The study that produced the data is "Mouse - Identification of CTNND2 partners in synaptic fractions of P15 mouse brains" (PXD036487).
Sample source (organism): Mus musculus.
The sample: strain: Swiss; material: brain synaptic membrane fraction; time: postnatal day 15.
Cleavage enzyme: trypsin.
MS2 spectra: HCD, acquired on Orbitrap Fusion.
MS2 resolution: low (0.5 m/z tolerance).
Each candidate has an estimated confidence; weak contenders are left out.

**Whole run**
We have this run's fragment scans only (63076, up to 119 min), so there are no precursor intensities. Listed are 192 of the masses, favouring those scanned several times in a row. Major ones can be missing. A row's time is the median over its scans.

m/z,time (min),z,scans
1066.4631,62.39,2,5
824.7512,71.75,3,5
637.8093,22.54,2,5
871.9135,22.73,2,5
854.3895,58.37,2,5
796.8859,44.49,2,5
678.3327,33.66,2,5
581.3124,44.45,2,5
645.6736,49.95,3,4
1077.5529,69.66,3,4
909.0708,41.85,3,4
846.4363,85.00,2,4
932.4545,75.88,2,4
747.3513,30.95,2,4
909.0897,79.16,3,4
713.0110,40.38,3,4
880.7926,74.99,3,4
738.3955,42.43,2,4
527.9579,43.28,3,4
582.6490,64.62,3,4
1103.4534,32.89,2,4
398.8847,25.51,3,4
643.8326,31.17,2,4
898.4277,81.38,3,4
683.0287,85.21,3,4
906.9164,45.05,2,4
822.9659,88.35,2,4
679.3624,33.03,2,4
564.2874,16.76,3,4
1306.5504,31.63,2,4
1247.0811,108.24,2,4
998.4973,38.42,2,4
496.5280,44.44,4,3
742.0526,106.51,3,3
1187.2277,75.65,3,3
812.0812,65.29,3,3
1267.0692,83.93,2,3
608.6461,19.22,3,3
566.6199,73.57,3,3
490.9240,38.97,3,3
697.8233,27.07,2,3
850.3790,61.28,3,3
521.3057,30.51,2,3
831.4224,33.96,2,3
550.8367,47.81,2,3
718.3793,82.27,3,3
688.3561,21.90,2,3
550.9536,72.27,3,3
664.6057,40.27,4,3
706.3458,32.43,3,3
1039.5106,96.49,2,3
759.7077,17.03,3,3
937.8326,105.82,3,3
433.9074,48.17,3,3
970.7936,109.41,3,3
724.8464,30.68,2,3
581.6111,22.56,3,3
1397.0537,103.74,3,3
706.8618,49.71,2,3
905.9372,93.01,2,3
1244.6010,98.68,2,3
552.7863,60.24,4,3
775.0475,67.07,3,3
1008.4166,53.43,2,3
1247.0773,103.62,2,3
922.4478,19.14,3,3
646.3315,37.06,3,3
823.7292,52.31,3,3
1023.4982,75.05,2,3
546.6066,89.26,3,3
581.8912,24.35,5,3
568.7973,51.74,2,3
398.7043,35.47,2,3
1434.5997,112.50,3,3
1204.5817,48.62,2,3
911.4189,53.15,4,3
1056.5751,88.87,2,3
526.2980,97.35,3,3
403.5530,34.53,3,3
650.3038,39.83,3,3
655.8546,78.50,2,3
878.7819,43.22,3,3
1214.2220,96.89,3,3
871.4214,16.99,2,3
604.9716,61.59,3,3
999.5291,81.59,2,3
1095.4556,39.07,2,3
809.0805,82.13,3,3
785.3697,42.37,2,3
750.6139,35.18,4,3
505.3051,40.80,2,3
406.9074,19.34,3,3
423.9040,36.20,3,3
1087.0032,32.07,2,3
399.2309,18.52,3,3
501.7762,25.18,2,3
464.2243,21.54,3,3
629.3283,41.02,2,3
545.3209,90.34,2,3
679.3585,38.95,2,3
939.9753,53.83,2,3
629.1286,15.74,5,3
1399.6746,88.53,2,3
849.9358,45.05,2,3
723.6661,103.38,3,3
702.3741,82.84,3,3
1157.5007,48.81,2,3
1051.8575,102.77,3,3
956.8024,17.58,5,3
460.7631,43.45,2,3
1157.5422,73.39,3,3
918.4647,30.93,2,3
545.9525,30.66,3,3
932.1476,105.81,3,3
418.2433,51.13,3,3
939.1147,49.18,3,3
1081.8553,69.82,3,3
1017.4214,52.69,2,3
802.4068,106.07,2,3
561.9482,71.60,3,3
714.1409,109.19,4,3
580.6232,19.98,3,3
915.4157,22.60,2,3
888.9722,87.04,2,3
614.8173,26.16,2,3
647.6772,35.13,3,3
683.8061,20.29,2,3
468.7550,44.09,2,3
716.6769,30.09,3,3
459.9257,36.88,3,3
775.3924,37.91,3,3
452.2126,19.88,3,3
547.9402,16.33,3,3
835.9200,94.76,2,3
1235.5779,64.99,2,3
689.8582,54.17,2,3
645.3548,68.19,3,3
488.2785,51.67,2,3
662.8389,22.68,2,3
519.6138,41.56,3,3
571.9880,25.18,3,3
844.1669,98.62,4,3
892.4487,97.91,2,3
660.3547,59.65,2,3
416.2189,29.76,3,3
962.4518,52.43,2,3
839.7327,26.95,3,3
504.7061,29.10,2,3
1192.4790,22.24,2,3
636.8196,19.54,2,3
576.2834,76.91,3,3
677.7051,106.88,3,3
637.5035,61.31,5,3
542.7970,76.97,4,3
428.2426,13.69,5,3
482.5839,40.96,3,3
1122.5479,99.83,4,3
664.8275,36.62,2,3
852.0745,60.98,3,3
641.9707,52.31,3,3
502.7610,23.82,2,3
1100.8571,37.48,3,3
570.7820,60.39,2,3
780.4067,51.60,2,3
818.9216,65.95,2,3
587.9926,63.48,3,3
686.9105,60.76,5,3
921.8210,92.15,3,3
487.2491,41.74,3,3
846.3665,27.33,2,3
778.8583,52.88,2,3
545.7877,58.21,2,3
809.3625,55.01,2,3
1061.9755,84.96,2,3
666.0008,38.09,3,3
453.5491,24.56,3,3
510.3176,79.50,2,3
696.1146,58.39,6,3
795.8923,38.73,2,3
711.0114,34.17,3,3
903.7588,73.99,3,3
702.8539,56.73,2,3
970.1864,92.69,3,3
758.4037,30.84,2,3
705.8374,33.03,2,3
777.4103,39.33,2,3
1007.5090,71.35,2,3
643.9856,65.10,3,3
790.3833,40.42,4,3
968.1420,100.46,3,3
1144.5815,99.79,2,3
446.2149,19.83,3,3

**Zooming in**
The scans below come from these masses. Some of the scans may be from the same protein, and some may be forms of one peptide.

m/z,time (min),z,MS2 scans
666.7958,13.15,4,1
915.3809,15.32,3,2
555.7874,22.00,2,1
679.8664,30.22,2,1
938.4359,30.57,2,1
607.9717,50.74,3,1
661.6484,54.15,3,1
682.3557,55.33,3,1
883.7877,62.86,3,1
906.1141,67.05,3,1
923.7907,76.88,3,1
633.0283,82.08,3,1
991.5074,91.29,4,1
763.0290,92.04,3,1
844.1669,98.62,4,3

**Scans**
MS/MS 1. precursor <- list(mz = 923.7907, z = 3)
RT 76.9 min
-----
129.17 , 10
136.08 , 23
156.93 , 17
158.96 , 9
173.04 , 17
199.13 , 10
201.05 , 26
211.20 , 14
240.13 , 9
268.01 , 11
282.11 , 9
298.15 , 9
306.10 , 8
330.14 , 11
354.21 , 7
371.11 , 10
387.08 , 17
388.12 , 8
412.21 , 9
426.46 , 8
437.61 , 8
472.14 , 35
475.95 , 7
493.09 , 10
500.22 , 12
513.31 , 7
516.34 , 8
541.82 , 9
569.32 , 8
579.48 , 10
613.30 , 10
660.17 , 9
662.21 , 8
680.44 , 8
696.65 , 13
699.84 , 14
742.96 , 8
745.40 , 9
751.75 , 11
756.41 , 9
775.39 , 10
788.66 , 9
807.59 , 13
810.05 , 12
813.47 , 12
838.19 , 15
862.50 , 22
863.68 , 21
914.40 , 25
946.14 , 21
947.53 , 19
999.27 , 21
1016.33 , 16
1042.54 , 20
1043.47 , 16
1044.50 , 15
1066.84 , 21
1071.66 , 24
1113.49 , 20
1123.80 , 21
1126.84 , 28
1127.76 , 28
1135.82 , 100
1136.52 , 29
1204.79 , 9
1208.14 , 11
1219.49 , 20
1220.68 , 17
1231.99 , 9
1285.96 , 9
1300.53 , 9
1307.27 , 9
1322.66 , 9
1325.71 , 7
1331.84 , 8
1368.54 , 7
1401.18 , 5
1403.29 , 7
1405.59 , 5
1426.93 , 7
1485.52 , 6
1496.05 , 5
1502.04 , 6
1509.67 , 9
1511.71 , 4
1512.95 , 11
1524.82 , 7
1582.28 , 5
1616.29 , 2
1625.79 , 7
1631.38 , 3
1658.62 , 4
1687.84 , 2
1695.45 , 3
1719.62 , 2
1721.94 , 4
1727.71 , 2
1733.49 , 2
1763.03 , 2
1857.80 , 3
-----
Call: AEEGLPANESFLNGNLAGATLSPMHTK, 99%
From: Cyclin-dependent kinase-like 5 (Cdkl5, Q3UTQ8)
Matched peaks: 1135.82 = y22++, 472.14 = a5, 201.05 = b2, 914.40 = y8, 1042.54 = y10, 1113.49 = y11, 173.04 = a2, 387.08 = b4, 1043.47 = y10 13C, 699.84 = y14++, 500.22 = b5, 330.14 = b3, 613.30 = y5, 756.41 = y15++, 1322.66 = y13-H2O, 516.34 = y4, 1511.71 = y15, 1727.71 = b17

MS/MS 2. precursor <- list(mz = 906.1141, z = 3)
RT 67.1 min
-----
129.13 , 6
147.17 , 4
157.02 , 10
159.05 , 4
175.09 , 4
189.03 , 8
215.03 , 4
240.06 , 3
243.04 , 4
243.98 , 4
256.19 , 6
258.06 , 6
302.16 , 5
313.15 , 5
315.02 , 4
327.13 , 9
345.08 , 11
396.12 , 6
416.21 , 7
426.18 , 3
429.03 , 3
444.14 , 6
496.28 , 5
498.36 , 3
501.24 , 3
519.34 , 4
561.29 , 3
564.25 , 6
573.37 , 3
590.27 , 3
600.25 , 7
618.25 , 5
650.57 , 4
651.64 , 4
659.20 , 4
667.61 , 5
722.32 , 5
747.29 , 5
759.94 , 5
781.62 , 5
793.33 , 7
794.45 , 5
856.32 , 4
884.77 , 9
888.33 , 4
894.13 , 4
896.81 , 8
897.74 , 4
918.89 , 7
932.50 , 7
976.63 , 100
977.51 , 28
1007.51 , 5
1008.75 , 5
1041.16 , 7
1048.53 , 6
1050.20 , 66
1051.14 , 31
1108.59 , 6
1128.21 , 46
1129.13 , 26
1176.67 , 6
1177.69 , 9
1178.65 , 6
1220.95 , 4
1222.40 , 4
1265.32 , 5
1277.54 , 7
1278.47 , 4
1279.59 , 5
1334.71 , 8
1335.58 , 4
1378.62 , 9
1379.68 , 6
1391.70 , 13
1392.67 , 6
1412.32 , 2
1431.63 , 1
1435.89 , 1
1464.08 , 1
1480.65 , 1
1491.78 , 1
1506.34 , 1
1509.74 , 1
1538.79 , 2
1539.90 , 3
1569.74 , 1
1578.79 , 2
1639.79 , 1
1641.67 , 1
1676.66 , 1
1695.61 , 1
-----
Call: STSSVGVFPSGATFGPETGEVAGSGFRK, 99%
From: Germinal-center associated nuclear protein (Mcm3ap, Q9WUU9)
Matched peaks: 976.63 = y20++, 1050.20 = y21++, 1128.21 = y23++, 1391.70 = y14, 345.08 = b4-H2O, 1177.69 = y24++, 884.77 = y18++, 1334.71 = y13, 189.03 = b2, 600.25 = b7-H2O, 444.14 = b5-H2O, 1108.59 = y11, 1392.67 = y14 13C, 258.06 = b3-H2O, 129.13 = y1-H2O, 747.29 = b8-H2O, 1007.51 = y10, 722.32 = y7, 618.25 = b7, 1335.58 = y13 13C, 147.17 = y1, 519.34 = b6, 501.24 = b6-H2O, 1538.79 = y15, 1639.79 = y16

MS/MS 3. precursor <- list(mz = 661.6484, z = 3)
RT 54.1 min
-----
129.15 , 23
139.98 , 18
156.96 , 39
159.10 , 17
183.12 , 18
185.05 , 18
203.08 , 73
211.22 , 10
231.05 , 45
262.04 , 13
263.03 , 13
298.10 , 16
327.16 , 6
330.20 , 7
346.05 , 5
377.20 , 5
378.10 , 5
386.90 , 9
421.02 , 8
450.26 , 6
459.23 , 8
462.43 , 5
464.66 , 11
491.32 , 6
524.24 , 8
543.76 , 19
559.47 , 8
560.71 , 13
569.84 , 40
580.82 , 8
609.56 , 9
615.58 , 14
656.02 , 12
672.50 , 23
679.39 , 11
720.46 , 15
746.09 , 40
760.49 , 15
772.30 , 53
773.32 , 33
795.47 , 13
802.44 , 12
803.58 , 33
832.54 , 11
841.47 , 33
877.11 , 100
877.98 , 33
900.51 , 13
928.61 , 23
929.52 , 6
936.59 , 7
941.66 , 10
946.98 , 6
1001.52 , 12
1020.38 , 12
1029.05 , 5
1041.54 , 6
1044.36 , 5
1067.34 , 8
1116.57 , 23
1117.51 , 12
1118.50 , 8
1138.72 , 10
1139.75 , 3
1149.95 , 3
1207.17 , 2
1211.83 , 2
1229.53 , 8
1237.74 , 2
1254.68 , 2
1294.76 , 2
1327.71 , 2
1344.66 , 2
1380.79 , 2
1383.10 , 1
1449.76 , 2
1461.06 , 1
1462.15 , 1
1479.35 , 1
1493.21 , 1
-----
Call: TEFDFNIDTKPSEGPGTK, 99%
From: Cyclin-dependent kinase-like 5 (Cdkl5, Q3UTQ8)
Matched peaks: 877.11 = y16++, 203.08 = a2, 772.30 = y8, 231.05 = b2, 746.09 = y14++, 803.58 = y15++, 773.32 = y8 13C, 1116.57 = y11, 129.15 = y1-H2O, 672.50 = y13++, 615.58 = y12++, 900.51 = y9, 656.02 = p-H2O+++, 1117.51 = y11 13C, 1001.52 = y10, 941.66 = y17++, 386.90 = y8++, 459.23 = y5, 1229.53 = y12

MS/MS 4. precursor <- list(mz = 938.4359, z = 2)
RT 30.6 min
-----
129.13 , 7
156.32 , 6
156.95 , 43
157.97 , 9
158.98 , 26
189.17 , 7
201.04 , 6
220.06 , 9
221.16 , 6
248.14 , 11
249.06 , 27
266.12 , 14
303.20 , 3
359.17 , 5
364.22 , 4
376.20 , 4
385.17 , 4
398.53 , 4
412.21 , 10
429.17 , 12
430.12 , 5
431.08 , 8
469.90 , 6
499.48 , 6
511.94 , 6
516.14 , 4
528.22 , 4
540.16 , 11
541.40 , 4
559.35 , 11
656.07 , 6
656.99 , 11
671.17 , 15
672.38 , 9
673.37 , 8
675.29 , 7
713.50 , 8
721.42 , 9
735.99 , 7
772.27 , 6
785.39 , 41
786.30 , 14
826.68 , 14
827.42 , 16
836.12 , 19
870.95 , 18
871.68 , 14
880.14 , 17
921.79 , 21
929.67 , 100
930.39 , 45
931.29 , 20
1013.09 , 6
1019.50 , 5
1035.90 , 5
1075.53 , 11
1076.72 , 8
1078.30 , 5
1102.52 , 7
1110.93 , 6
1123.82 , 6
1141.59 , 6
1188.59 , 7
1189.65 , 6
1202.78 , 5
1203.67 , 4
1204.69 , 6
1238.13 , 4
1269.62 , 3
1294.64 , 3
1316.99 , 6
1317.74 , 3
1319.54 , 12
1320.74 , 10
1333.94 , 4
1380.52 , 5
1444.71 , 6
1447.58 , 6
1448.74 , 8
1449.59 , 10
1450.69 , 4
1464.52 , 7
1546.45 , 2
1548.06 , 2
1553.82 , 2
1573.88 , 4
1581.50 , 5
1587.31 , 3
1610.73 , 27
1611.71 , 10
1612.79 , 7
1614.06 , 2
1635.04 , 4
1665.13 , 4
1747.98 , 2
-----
Call: QHYQMIQREDQETAV, 99%
From: Diacylglycerol kinase zeta (Dgkz, Q80UP3)
Matched peaks: 929.67 = p-H2O++, 1610.73 = y13, 249.06 = b2-NH3, 880.14 = b14++, 671.17 = b5-NH3, 266.12 = b2, 1319.54 = y11, 429.17 = b3, 540.16 = b4-NH3, 1075.53 = y9, 248.14 = b2-H2O, 412.21 = b3-NH3, 1611.71 = y13 13C, 1076.72 = y9 13C, 189.17 = y2, 1188.59 = y10, 1189.65 = y10 13C, 1447.58 = y12

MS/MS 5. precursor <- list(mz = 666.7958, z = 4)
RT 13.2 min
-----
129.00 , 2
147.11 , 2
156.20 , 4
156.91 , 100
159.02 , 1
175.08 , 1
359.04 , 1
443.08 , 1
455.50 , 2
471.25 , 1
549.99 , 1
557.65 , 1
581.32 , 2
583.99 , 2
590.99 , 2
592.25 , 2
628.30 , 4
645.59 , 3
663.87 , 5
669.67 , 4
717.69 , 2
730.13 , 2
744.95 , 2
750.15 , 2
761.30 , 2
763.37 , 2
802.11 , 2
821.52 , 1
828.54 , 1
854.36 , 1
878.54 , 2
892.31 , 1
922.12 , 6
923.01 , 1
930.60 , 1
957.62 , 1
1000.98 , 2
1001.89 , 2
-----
Call: SSDSESASASSSGSERDAGPEPDKAPR, 90%
From: Diacylglycerol kinase zeta (Dgkz, Q80UP3)
Matched peaks: 156.91 = b2-H2O or y1-H2O, 922.12 = y18++, 669.67 = b15-H2O++, 1000.98 = y20++

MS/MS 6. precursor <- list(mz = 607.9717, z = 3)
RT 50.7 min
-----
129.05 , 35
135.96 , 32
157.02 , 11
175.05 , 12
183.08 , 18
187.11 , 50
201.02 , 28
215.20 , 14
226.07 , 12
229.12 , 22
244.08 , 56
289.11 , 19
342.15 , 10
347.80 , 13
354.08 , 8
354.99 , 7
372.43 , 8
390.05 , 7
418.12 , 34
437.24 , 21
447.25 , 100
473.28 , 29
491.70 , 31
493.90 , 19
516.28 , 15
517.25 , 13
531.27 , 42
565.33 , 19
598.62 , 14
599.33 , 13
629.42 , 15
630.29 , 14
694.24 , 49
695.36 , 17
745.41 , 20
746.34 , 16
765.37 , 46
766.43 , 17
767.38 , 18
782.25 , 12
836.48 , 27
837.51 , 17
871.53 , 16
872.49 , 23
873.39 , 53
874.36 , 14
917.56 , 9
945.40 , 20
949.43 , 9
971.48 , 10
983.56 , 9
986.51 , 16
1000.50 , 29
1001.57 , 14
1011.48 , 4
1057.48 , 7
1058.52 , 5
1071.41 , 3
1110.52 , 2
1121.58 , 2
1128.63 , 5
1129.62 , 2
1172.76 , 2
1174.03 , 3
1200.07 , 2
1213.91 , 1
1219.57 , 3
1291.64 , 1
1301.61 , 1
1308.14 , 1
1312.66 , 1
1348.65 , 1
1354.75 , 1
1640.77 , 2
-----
Call: AEKAQDTELAAYLENR, 99%
From: Diacylglycerol kinase zeta (Dgkz, Q80UP3)
Matched peaks: 873.39 = b8, 694.24 = y5, 765.37 = y6, 531.27 = y4, 418.12 = y3, 135.96 = immonium Y, 201.02 = b2, 836.48 = y7, 437.24 = b8++, 289.11 = y2, 493.90 = b9++, 183.08 = b2-H2O, 767.38 = b14++, 766.43 = y6 13C, 837.51 = y7 13C, 695.36 = y5 13C, 986.51 = b9, 874.36 = b8 13C, 347.80 = y5++, 175.05 = y1, 157.02 = y1-H2O, 949.43 = y8, 1057.48 = b10, 1058.52 = b10 13C, 1128.63 = b11, 1110.52 = b11-H2O, 1129.62 = b11 13C, 1291.64 = b12

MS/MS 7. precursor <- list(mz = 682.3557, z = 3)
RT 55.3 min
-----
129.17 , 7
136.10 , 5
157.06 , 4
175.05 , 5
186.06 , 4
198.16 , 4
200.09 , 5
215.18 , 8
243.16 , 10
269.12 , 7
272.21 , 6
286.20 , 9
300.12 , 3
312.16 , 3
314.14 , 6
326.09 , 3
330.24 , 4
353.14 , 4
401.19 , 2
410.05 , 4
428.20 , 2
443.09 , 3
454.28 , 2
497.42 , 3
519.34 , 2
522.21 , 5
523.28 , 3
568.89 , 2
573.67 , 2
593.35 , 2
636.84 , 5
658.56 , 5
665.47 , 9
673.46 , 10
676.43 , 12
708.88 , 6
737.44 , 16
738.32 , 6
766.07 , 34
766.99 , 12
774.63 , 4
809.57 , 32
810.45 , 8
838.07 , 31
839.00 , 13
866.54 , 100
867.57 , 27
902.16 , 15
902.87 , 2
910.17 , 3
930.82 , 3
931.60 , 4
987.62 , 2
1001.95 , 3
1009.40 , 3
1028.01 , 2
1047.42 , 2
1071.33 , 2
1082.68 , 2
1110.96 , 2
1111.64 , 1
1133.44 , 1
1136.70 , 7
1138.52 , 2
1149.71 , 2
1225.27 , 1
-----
Call: AGGGAGGSGGSGPSAILRLPSYR, 99%
From: Voltage-dependent calcium channel gamma-8 subunit (Cacng8, Q8VHW2)
Matched peaks: 866.54 = y18++, 766.07 = y15++, 809.57 = y16++, 838.07 = y17++, 737.44 = y14++, 902.16 = y19++, 676.43 = p-H2O+++, 243.16 = b4, 286.20 = a5, 665.47 = y12++, 129.17 = b2, 708.88 = y13++, 314.14 = b5, 136.10 = immonium Y, 636.84 = y11++, 522.21 = y4, 175.05 = y1, 186.06 = b3, 353.14 = b6-H2O, 930.82 = y20++, 987.62 = y22++, 428.20 = b7

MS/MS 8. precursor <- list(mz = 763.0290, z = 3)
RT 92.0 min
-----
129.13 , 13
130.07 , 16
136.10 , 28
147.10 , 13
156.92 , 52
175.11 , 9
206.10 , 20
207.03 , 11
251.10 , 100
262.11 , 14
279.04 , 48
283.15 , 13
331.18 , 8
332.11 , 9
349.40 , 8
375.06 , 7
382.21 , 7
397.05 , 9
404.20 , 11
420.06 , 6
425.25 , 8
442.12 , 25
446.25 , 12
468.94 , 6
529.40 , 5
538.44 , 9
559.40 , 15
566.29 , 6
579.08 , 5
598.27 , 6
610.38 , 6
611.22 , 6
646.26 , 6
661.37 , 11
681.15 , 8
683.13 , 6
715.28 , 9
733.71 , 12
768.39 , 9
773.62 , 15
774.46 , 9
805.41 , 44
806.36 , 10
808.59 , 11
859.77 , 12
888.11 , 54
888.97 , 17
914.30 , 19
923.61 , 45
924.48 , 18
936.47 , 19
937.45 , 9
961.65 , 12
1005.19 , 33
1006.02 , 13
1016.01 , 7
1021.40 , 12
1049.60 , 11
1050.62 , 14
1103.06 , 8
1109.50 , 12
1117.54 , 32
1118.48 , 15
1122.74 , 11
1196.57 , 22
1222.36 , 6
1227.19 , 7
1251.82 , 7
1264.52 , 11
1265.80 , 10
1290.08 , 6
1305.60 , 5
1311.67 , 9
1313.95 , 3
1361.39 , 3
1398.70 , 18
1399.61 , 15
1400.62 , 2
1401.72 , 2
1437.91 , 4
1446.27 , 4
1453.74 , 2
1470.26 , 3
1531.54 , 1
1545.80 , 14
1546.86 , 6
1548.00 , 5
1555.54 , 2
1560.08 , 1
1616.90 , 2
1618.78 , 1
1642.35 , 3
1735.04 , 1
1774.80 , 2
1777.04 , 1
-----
Call: MFYAGTAFSDFLMGSSKDLAK, 99%
From: Diacylglycerol kinase zeta (Dgkz, Q80UP3)
Matched peaks: 251.10 = a2, 888.11 = y17++, 279.04 = b2, 923.61 = y18++, 805.41 = y8, 1005.19 = y19++, 136.10 = immonium Y, 442.12 = b3, 1196.57 = y11, 936.47 = y9, 1398.70 = y13, 130.07 = y1-NH3, 1399.61 = y13 13C, 773.62 = y14++, 1545.80 = y14, 129.13 = y1-H2O, 147.10 = y1, 859.77 = y16++, 446.25 = y4, 1049.60 = y10, 661.37 = y6, 806.36 = y8 13C, 937.45 = y9 13C, 1311.67 = y12, 331.18 = y3, 1546.86 = y14 13C, 468.94 = y9++, 1616.90 = y15, 1774.80 = y17

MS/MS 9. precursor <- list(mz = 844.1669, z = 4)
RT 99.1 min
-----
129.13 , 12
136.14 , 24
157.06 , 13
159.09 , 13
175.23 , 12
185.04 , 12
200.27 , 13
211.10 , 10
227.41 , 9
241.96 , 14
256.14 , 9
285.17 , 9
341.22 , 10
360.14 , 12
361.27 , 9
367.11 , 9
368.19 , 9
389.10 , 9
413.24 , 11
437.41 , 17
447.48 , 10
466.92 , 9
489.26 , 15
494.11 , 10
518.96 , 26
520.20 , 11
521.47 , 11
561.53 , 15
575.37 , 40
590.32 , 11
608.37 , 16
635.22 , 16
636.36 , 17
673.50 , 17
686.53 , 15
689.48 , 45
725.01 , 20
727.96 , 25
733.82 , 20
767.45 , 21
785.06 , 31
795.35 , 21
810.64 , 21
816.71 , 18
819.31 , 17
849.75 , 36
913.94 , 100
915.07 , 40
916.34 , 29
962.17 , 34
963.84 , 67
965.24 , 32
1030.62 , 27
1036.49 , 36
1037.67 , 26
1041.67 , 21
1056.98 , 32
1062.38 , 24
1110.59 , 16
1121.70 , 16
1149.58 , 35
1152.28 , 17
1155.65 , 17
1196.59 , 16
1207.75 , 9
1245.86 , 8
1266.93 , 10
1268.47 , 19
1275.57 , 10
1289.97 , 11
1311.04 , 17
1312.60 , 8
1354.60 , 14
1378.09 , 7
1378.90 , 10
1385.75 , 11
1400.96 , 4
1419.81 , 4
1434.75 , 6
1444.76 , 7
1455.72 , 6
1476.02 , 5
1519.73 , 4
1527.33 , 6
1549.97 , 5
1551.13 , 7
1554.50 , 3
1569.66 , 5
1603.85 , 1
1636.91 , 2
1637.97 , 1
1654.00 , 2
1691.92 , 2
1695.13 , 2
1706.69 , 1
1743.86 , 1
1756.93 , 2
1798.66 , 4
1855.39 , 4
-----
Call: YLLDHAPPEILDAVEENGETCLHQAAALGQR, 99%
From: Diacylglycerol kinase zeta (Dgkz, Q80UP3)
Matched peaks: 913.94 = y17++, 963.84 = y18++, 689.48 = b12++, 575.37 = b10++, 1036.49 = b9, 849.75 = y16++, 1149.58 = b10, 1056.98 = y20++, 785.06 = y15++, 518.96 = b9++, 1037.67 = b9 13C, 727.96 = y14++, 136.14 = immonium Y, 725.01 = b13++, 1268.47 = y12, 1155.65 = b21++, 686.53 = y7, 157.06 = y1-H2O, 175.23 = y1, 360.14 = y3, 285.17 = y2-H2O, 1527.33 = b29-H2O++, 1519.73 = a14

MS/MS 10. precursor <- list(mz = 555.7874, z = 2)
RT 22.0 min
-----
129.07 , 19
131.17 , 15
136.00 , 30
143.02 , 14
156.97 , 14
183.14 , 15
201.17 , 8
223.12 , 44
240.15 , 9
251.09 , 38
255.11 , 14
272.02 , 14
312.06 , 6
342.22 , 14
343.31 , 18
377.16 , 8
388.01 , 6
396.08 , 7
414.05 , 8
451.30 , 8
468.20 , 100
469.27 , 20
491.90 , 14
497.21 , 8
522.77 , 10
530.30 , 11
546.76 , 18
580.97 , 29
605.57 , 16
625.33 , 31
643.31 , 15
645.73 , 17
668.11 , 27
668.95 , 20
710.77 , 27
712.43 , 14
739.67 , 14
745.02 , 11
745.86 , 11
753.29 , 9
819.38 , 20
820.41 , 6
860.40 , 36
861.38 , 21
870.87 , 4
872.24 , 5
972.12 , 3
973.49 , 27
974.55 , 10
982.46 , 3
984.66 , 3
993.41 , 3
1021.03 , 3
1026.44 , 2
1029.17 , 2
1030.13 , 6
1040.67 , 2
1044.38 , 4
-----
Call: HLYNDPVPR, 99%
From: Cyclin-dependent kinase-like 5 (Cdkl5, Q3UTQ8)
Matched peaks: 468.20 = y4, 223.12 = a2, 251.09 = b2, 860.40 = y7, 625.33 = b5-H2O, 136.00 = immonium Y, 973.49 = y8, 861.38 = y7 13C, 469.27 = y4 13C, 546.76 = p-H2O++, 643.31 = b5, 272.02 = y2, 156.97 = y1-H2O, 255.11 = y2-NH3, 974.55 = y8 13C, 414.05 = b3, 451.30 = y4-NH3, 396.08 = b3-H2O

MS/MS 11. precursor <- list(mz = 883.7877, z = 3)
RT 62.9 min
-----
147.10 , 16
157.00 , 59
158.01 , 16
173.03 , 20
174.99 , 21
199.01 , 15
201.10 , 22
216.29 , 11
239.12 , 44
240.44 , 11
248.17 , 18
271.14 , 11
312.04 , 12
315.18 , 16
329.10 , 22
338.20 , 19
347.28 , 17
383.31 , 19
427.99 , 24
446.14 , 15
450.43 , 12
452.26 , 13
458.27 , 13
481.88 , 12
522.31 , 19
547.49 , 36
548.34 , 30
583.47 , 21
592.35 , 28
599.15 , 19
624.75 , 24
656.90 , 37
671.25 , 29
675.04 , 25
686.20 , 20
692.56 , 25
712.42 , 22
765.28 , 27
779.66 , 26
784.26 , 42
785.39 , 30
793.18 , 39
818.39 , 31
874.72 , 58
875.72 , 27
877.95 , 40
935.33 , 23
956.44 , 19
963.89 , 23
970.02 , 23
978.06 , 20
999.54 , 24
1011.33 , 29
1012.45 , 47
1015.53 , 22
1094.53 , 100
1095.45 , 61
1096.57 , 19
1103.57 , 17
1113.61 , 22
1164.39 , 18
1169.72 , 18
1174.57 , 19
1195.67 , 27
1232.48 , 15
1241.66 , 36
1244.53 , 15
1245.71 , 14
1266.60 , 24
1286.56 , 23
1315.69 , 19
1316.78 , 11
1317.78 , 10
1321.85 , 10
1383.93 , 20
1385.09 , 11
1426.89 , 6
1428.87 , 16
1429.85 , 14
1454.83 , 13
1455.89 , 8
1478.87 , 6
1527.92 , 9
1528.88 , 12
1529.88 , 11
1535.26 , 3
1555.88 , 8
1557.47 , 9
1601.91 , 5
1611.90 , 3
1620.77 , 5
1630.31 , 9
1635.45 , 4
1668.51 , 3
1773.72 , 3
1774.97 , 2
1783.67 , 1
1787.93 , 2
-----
Call: SLQVSRLPSSGEAAATPTMSMTVVTK, 99%
From: Phosphofurin acidic cluster sorting protein 2 (Pacs2, Q3V3Q7)
Matched peaks: 1094.53 = y10, 1095.45 = y10 13C, 784.26 = b7, 656.90 = b13++, 547.49 = y5, 1241.66 = b12, 818.39 = b17-H2O++ or b17-NH3++, 671.25 = b6, 1195.67 = y11, 765.28 = y7, 692.56 = b14++, 1266.60 = y12, 329.10 = b3, 201.10 = b2, 173.03 = a2, 383.31 = y7++, 248.17 = y2, 347.28 = y3, 147.10 = y1, 446.14 = y4, 1454.83 = b15, 312.04 = b3-NH3, 1455.89 = b15 13C, 1555.88 = b16

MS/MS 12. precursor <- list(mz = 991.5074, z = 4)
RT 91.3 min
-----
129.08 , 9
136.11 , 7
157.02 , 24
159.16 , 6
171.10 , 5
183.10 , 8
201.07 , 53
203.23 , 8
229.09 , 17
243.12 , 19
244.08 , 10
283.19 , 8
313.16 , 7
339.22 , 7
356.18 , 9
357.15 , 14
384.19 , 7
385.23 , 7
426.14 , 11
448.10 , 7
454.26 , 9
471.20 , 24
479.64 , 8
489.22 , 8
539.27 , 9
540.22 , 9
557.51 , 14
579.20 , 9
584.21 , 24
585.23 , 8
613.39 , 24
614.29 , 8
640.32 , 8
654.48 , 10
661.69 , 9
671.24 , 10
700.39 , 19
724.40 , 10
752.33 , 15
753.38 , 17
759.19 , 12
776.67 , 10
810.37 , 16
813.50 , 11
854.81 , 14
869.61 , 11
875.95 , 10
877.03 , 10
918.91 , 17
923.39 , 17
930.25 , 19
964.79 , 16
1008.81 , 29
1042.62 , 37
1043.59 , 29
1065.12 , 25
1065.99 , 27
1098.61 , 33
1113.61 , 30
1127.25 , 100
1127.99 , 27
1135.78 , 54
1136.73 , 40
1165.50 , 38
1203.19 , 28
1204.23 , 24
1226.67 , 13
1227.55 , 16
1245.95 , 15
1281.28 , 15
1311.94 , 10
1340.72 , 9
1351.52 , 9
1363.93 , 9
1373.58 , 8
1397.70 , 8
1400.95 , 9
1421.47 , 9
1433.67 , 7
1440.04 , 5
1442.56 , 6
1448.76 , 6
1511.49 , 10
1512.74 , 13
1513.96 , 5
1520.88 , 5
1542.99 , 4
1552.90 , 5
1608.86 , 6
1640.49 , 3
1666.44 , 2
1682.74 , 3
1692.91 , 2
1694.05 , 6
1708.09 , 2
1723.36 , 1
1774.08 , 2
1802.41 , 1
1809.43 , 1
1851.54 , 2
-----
Call: DIQNLSVGLPRAEEGLPANESFLNGNLAGATLSPMHTK selected as M+1, 80%; DIQNLSVGLPRAEEGLPANESFLN[+0.9840]GNLAGATLSPMHTK, 15%
From: Cyclin-dependent kinase-like 5 (Cdkl5, Q3UTQ8)
Matched peaks, taking the likeliest candidate: 1127.25 = y33+++, 1135.78 = y22++, 201.07 = a2, 1042.62 = y10, 1113.61 = y11, 1043.59 = y10 13C, 1065.12 = y31+++, 584.21 = b5, 471.20 = b4, 613.39 = y5, 700.39 = y6, 930.25 = y18++, 229.09 = b2, 753.38 = b7-NH3, 810.37 = b8-NH3, 752.33 = b7-H2O, 557.51 = y11++, 357.15 = b3, 1226.67 = y12, 813.50 = y7, 671.24 = b6, 1311.94 = b25++, 1340.72 = y13, 454.26 = b4-NH3, 129.08 = y1-H2O, 614.29 = y5 13C, 585.23 = b5 13C, 1397.70 = y14, 339.22 = b3-H2O, 385.23 = y3, 1692.91 = b16, 1666.44 = b33-H2O++

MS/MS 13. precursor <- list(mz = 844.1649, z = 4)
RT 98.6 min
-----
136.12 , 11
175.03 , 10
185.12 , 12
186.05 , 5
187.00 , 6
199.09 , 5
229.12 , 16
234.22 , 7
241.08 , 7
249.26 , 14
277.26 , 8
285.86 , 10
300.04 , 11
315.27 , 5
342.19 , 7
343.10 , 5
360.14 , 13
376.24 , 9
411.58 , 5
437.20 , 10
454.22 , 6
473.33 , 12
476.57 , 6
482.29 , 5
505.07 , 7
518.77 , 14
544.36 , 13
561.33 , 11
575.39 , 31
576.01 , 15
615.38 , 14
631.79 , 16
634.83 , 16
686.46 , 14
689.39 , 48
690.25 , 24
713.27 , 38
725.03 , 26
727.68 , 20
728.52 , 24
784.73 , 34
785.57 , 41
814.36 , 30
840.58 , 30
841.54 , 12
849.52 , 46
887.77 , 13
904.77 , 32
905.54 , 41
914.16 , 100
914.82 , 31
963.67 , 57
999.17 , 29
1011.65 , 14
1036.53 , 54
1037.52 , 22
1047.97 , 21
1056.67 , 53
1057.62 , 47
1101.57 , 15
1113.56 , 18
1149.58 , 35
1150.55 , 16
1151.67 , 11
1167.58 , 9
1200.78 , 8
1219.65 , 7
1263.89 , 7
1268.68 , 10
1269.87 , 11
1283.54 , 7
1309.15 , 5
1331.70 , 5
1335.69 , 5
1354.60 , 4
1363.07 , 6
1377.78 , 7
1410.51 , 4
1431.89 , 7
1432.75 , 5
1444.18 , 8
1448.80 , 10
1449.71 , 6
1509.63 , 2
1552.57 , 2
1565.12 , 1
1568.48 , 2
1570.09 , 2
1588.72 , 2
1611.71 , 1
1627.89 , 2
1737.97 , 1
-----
Same precursor as scan 9. Shared peaks include that scan's y3, y7, y12, y15++, y16++, y17++, y18++ and y20++.
Call: YLLDHAPPEILDAVEENGETCLHQAAALGQR, 99%
From: Diacylglycerol kinase zeta (Dgkz, Q80UP3)
Matched peaks: 914.16 = y17++, 963.67 = y18++, 1036.53 = b9, 1056.67 = y20++, 689.39 = b12++, 849.52 = y16++, 713.27 = b6, 1149.58 = b10, 784.73 = y15++, 575.39 = b10++, 840.58 = y16-H2O++, 814.36 = y8, 999.17 = y19++, 725.03 = b13++, 1037.52 = b9 13C, 631.79 = b11++, 1150.55 = b10 13C, 634.83 = y12++, 686.46 = y7, 615.38 = y6, 249.26 = a2, 518.77 = b9++, 544.36 = y5, 887.77 = y25+++, 360.14 = y3, 473.33 = y4, 136.12 = immonium Y, 175.03 = y1, 1268.68 = y12, 1448.80 = b13, 1167.58 = y11, 277.26 = b2, 505.07 = b4, 1377.78 = b12, 342.19 = y3-H2O, 1449.71 = b13 13C, 454.22 = b8++, 1335.69 = b24-H2O++

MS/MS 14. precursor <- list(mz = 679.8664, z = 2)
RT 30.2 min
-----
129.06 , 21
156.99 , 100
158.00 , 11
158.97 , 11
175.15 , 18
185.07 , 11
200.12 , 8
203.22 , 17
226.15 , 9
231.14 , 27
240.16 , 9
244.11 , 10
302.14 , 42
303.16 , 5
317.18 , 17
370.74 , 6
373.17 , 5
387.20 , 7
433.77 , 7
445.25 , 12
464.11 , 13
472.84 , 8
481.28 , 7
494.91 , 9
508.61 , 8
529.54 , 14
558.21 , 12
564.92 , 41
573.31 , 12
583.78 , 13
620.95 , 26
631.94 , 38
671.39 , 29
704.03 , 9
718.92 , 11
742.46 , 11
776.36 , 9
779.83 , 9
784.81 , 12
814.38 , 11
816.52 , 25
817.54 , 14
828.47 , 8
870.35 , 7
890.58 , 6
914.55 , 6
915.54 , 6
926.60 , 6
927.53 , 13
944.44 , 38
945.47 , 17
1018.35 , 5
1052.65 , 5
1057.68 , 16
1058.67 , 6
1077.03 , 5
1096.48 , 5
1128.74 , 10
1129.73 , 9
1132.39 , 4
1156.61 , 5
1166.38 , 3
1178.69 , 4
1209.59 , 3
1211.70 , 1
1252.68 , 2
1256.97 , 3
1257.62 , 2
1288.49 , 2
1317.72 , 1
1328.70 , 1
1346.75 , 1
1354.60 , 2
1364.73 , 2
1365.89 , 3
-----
Call: TEALQEELKAAR, 99%
From: Microtubule cross-linking factor 3 (Mtcl3, Q6NZL0)
Matched peaks: 156.99 = y1-H2O, 302.14 = b3, 564.92 = y10++, 944.44 = y8, 231.14 = b2, 816.52 = y7, 175.15 = y1, 945.47 = y8 13C, 203.22 = a2, 317.18 = y3, 1057.68 = y9, 529.54 = y9++, 817.54 = y7 13C, 927.53 = y8-NH3, 445.25 = y4, 1128.74 = y10, 1129.73 = y10 13C, 472.84 = y8++, 387.20 = a4, 1058.67 = y9 13C, 926.60 = y8-H2O, 914.55 = b8, 1096.48 = b10-NH3, 1156.61 = a11

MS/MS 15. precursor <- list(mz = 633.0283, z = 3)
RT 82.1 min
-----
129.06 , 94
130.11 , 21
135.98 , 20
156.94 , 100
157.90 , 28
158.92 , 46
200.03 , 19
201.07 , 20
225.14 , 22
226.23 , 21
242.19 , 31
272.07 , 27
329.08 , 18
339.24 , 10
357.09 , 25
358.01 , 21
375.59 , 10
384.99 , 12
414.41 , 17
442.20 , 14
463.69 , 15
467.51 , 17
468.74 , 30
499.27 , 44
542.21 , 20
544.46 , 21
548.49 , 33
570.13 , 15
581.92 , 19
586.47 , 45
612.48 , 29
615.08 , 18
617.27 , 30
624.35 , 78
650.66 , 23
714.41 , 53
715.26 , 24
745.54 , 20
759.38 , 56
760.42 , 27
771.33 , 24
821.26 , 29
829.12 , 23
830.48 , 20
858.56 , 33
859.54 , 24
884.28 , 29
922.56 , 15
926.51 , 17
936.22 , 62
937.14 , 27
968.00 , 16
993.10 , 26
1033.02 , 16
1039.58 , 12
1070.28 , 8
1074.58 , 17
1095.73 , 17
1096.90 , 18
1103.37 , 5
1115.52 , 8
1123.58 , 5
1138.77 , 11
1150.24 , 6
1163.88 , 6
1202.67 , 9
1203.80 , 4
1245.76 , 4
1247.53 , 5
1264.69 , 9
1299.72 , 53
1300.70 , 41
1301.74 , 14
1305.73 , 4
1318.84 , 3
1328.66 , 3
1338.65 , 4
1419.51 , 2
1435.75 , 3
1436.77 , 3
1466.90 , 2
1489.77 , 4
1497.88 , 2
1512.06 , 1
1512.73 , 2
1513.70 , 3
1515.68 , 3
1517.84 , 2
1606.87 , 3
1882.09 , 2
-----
Call: IQDLKPQCIVFLNIPR, 99%
From: Diacylglycerol kinase zeta (Dgkz, Q80UP3)
Matched peaks: 156.94 = y1-H2O, 759.38 = y6, 714.41 = y12++, 1299.72 = y11, 499.27 = y4, 1300.70 = y11 13C, 858.56 = y7, 242.19 = b2, 612.48 = y5, 272.07 = y2, 760.42 = y6 13C, 357.09 = b3, 771.33 = y13++, 650.66 = y11++, 225.14 = b2-NH3, 329.08 = a3, 1074.58 = y9, 926.51 = b8, 570.13 = b10++, 463.69 = b8++, 442.20 = a4, 1039.58 = b9, 1138.77 = b10, 339.24 = b3-H2O or b6-H2O++, 1202.67 = y10, 1203.80 = y10 13C, 1513.70 = b13 13C, 1512.73 = b13

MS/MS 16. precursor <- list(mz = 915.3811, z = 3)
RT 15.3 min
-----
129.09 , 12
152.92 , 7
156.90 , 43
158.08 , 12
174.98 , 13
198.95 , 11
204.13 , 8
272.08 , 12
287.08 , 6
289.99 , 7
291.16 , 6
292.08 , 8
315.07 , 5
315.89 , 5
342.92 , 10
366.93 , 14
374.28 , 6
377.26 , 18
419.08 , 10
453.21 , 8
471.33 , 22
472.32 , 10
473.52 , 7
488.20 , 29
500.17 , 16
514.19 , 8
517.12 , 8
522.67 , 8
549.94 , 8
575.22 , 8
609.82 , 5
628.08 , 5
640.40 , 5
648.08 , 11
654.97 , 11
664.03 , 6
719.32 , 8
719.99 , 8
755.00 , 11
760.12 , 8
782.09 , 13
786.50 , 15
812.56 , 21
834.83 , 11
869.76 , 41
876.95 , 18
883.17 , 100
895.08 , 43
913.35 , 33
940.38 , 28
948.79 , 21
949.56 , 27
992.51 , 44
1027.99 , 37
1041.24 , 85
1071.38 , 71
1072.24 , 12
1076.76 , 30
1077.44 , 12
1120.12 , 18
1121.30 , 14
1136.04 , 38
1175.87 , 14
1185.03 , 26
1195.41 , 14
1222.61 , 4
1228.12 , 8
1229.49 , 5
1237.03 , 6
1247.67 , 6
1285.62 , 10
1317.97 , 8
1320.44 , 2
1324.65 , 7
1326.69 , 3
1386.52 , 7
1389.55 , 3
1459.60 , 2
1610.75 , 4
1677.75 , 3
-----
Call: SSDSESASASS[+79.9663]SGSERDAGPEPDKAPR, 35%; SSDSESASASSSGS[+79.9663]ERDAGPEPDKAPR, 35%; SSDSESASASSS[+79.9663]GSERDAGPEPDKAPR, 10%; SSDSESASAS[+79.9663]SSGSERDAGPEPDKAPR, 10%
From: Diacylglycerol kinase zeta (Dgkz, Q80UP3)
Matched peaks, taking the likeliest candidate: 883.17 = p-H3PO4+++, 1041.24 = y20++, 1071.38 = y22-H3PO4++ or b22-H2O++, 869.76 = b19-H3PO4++ or y17-H3PO4++, 913.35 = y18-H3PO4++, 1076.76 = y21++, 488.20 = b5-H2O, 949.56 = y9-NH3, 471.33 = y4, 948.79 = y19-H3PO4++ or y9-H2O, 812.56 = y7, 377.26 = b4, 1120.12 = y22++, 174.98 = b2 or y1, 272.08 = y2 or b3-H2O, 834.83 = y16++, 1285.62 = b26++ or y25++, 575.22 = b6-H2O

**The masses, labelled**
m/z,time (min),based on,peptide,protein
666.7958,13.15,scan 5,SSDSESASASSSGSERDAGPEPDKAPR,Dgkz
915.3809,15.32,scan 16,SSDSESASASS[+79.9663]SGSERDAGPEPDKAPR (site uncertain),Dgkz
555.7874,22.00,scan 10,HLYNDPVPR,Cdkl5
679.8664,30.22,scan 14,TEALQEELKAAR,Mtcl3
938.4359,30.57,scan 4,QHYQMIQREDQETAV,Dgkz
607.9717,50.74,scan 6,AEKAQDTELAAYLENR,Dgkz
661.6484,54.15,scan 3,TEFDFNIDTKPSEGPGTK,Cdkl5
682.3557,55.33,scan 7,AGGGAGGSGGSGPSAILRLPSYR,Cacng8
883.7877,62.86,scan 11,SLQVSRLPSSGEAAATPTMSMTVVTK,Pacs2
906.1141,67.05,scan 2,STSSVGVFPSGATFGPETGEVAGSGFRK,Mcm3ap
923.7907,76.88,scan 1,AEEGLPANESFLNGNLAGATLSPMHTK,Cdkl5
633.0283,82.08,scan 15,IQDLKPQCIVFLNIPR,Dgkz
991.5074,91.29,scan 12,DIQNLSVGLPRAEEGLPANESFLNGNLAGATLSPMHTK selected as M+1 (uncertain),Cdkl5
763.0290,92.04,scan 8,MFYAGTAFSDFLMGSSKDLAK,Dgkz
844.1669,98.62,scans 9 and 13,YLLDHAPPEILDAVEENGETCLHQAAALGQR,Dgkz

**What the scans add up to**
- Scans 1, 3, 10 and 12: 4 peptides of Cyclin-dependent kinase-like 5 (Cdkl5, Q3UTQ8). These scans cover residues 345-382, 415-432 and 702-710 of its 938 residues.
- Scans 4, 5, 6, 8, 9, 13, 15 and 16: 6 peptides of Diacylglycerol kinase zeta (Dgkz, Q80UP3). These scans cover residues 12-38, 483-503, 518-533, 842-872 and 899-929 of its 929 residues.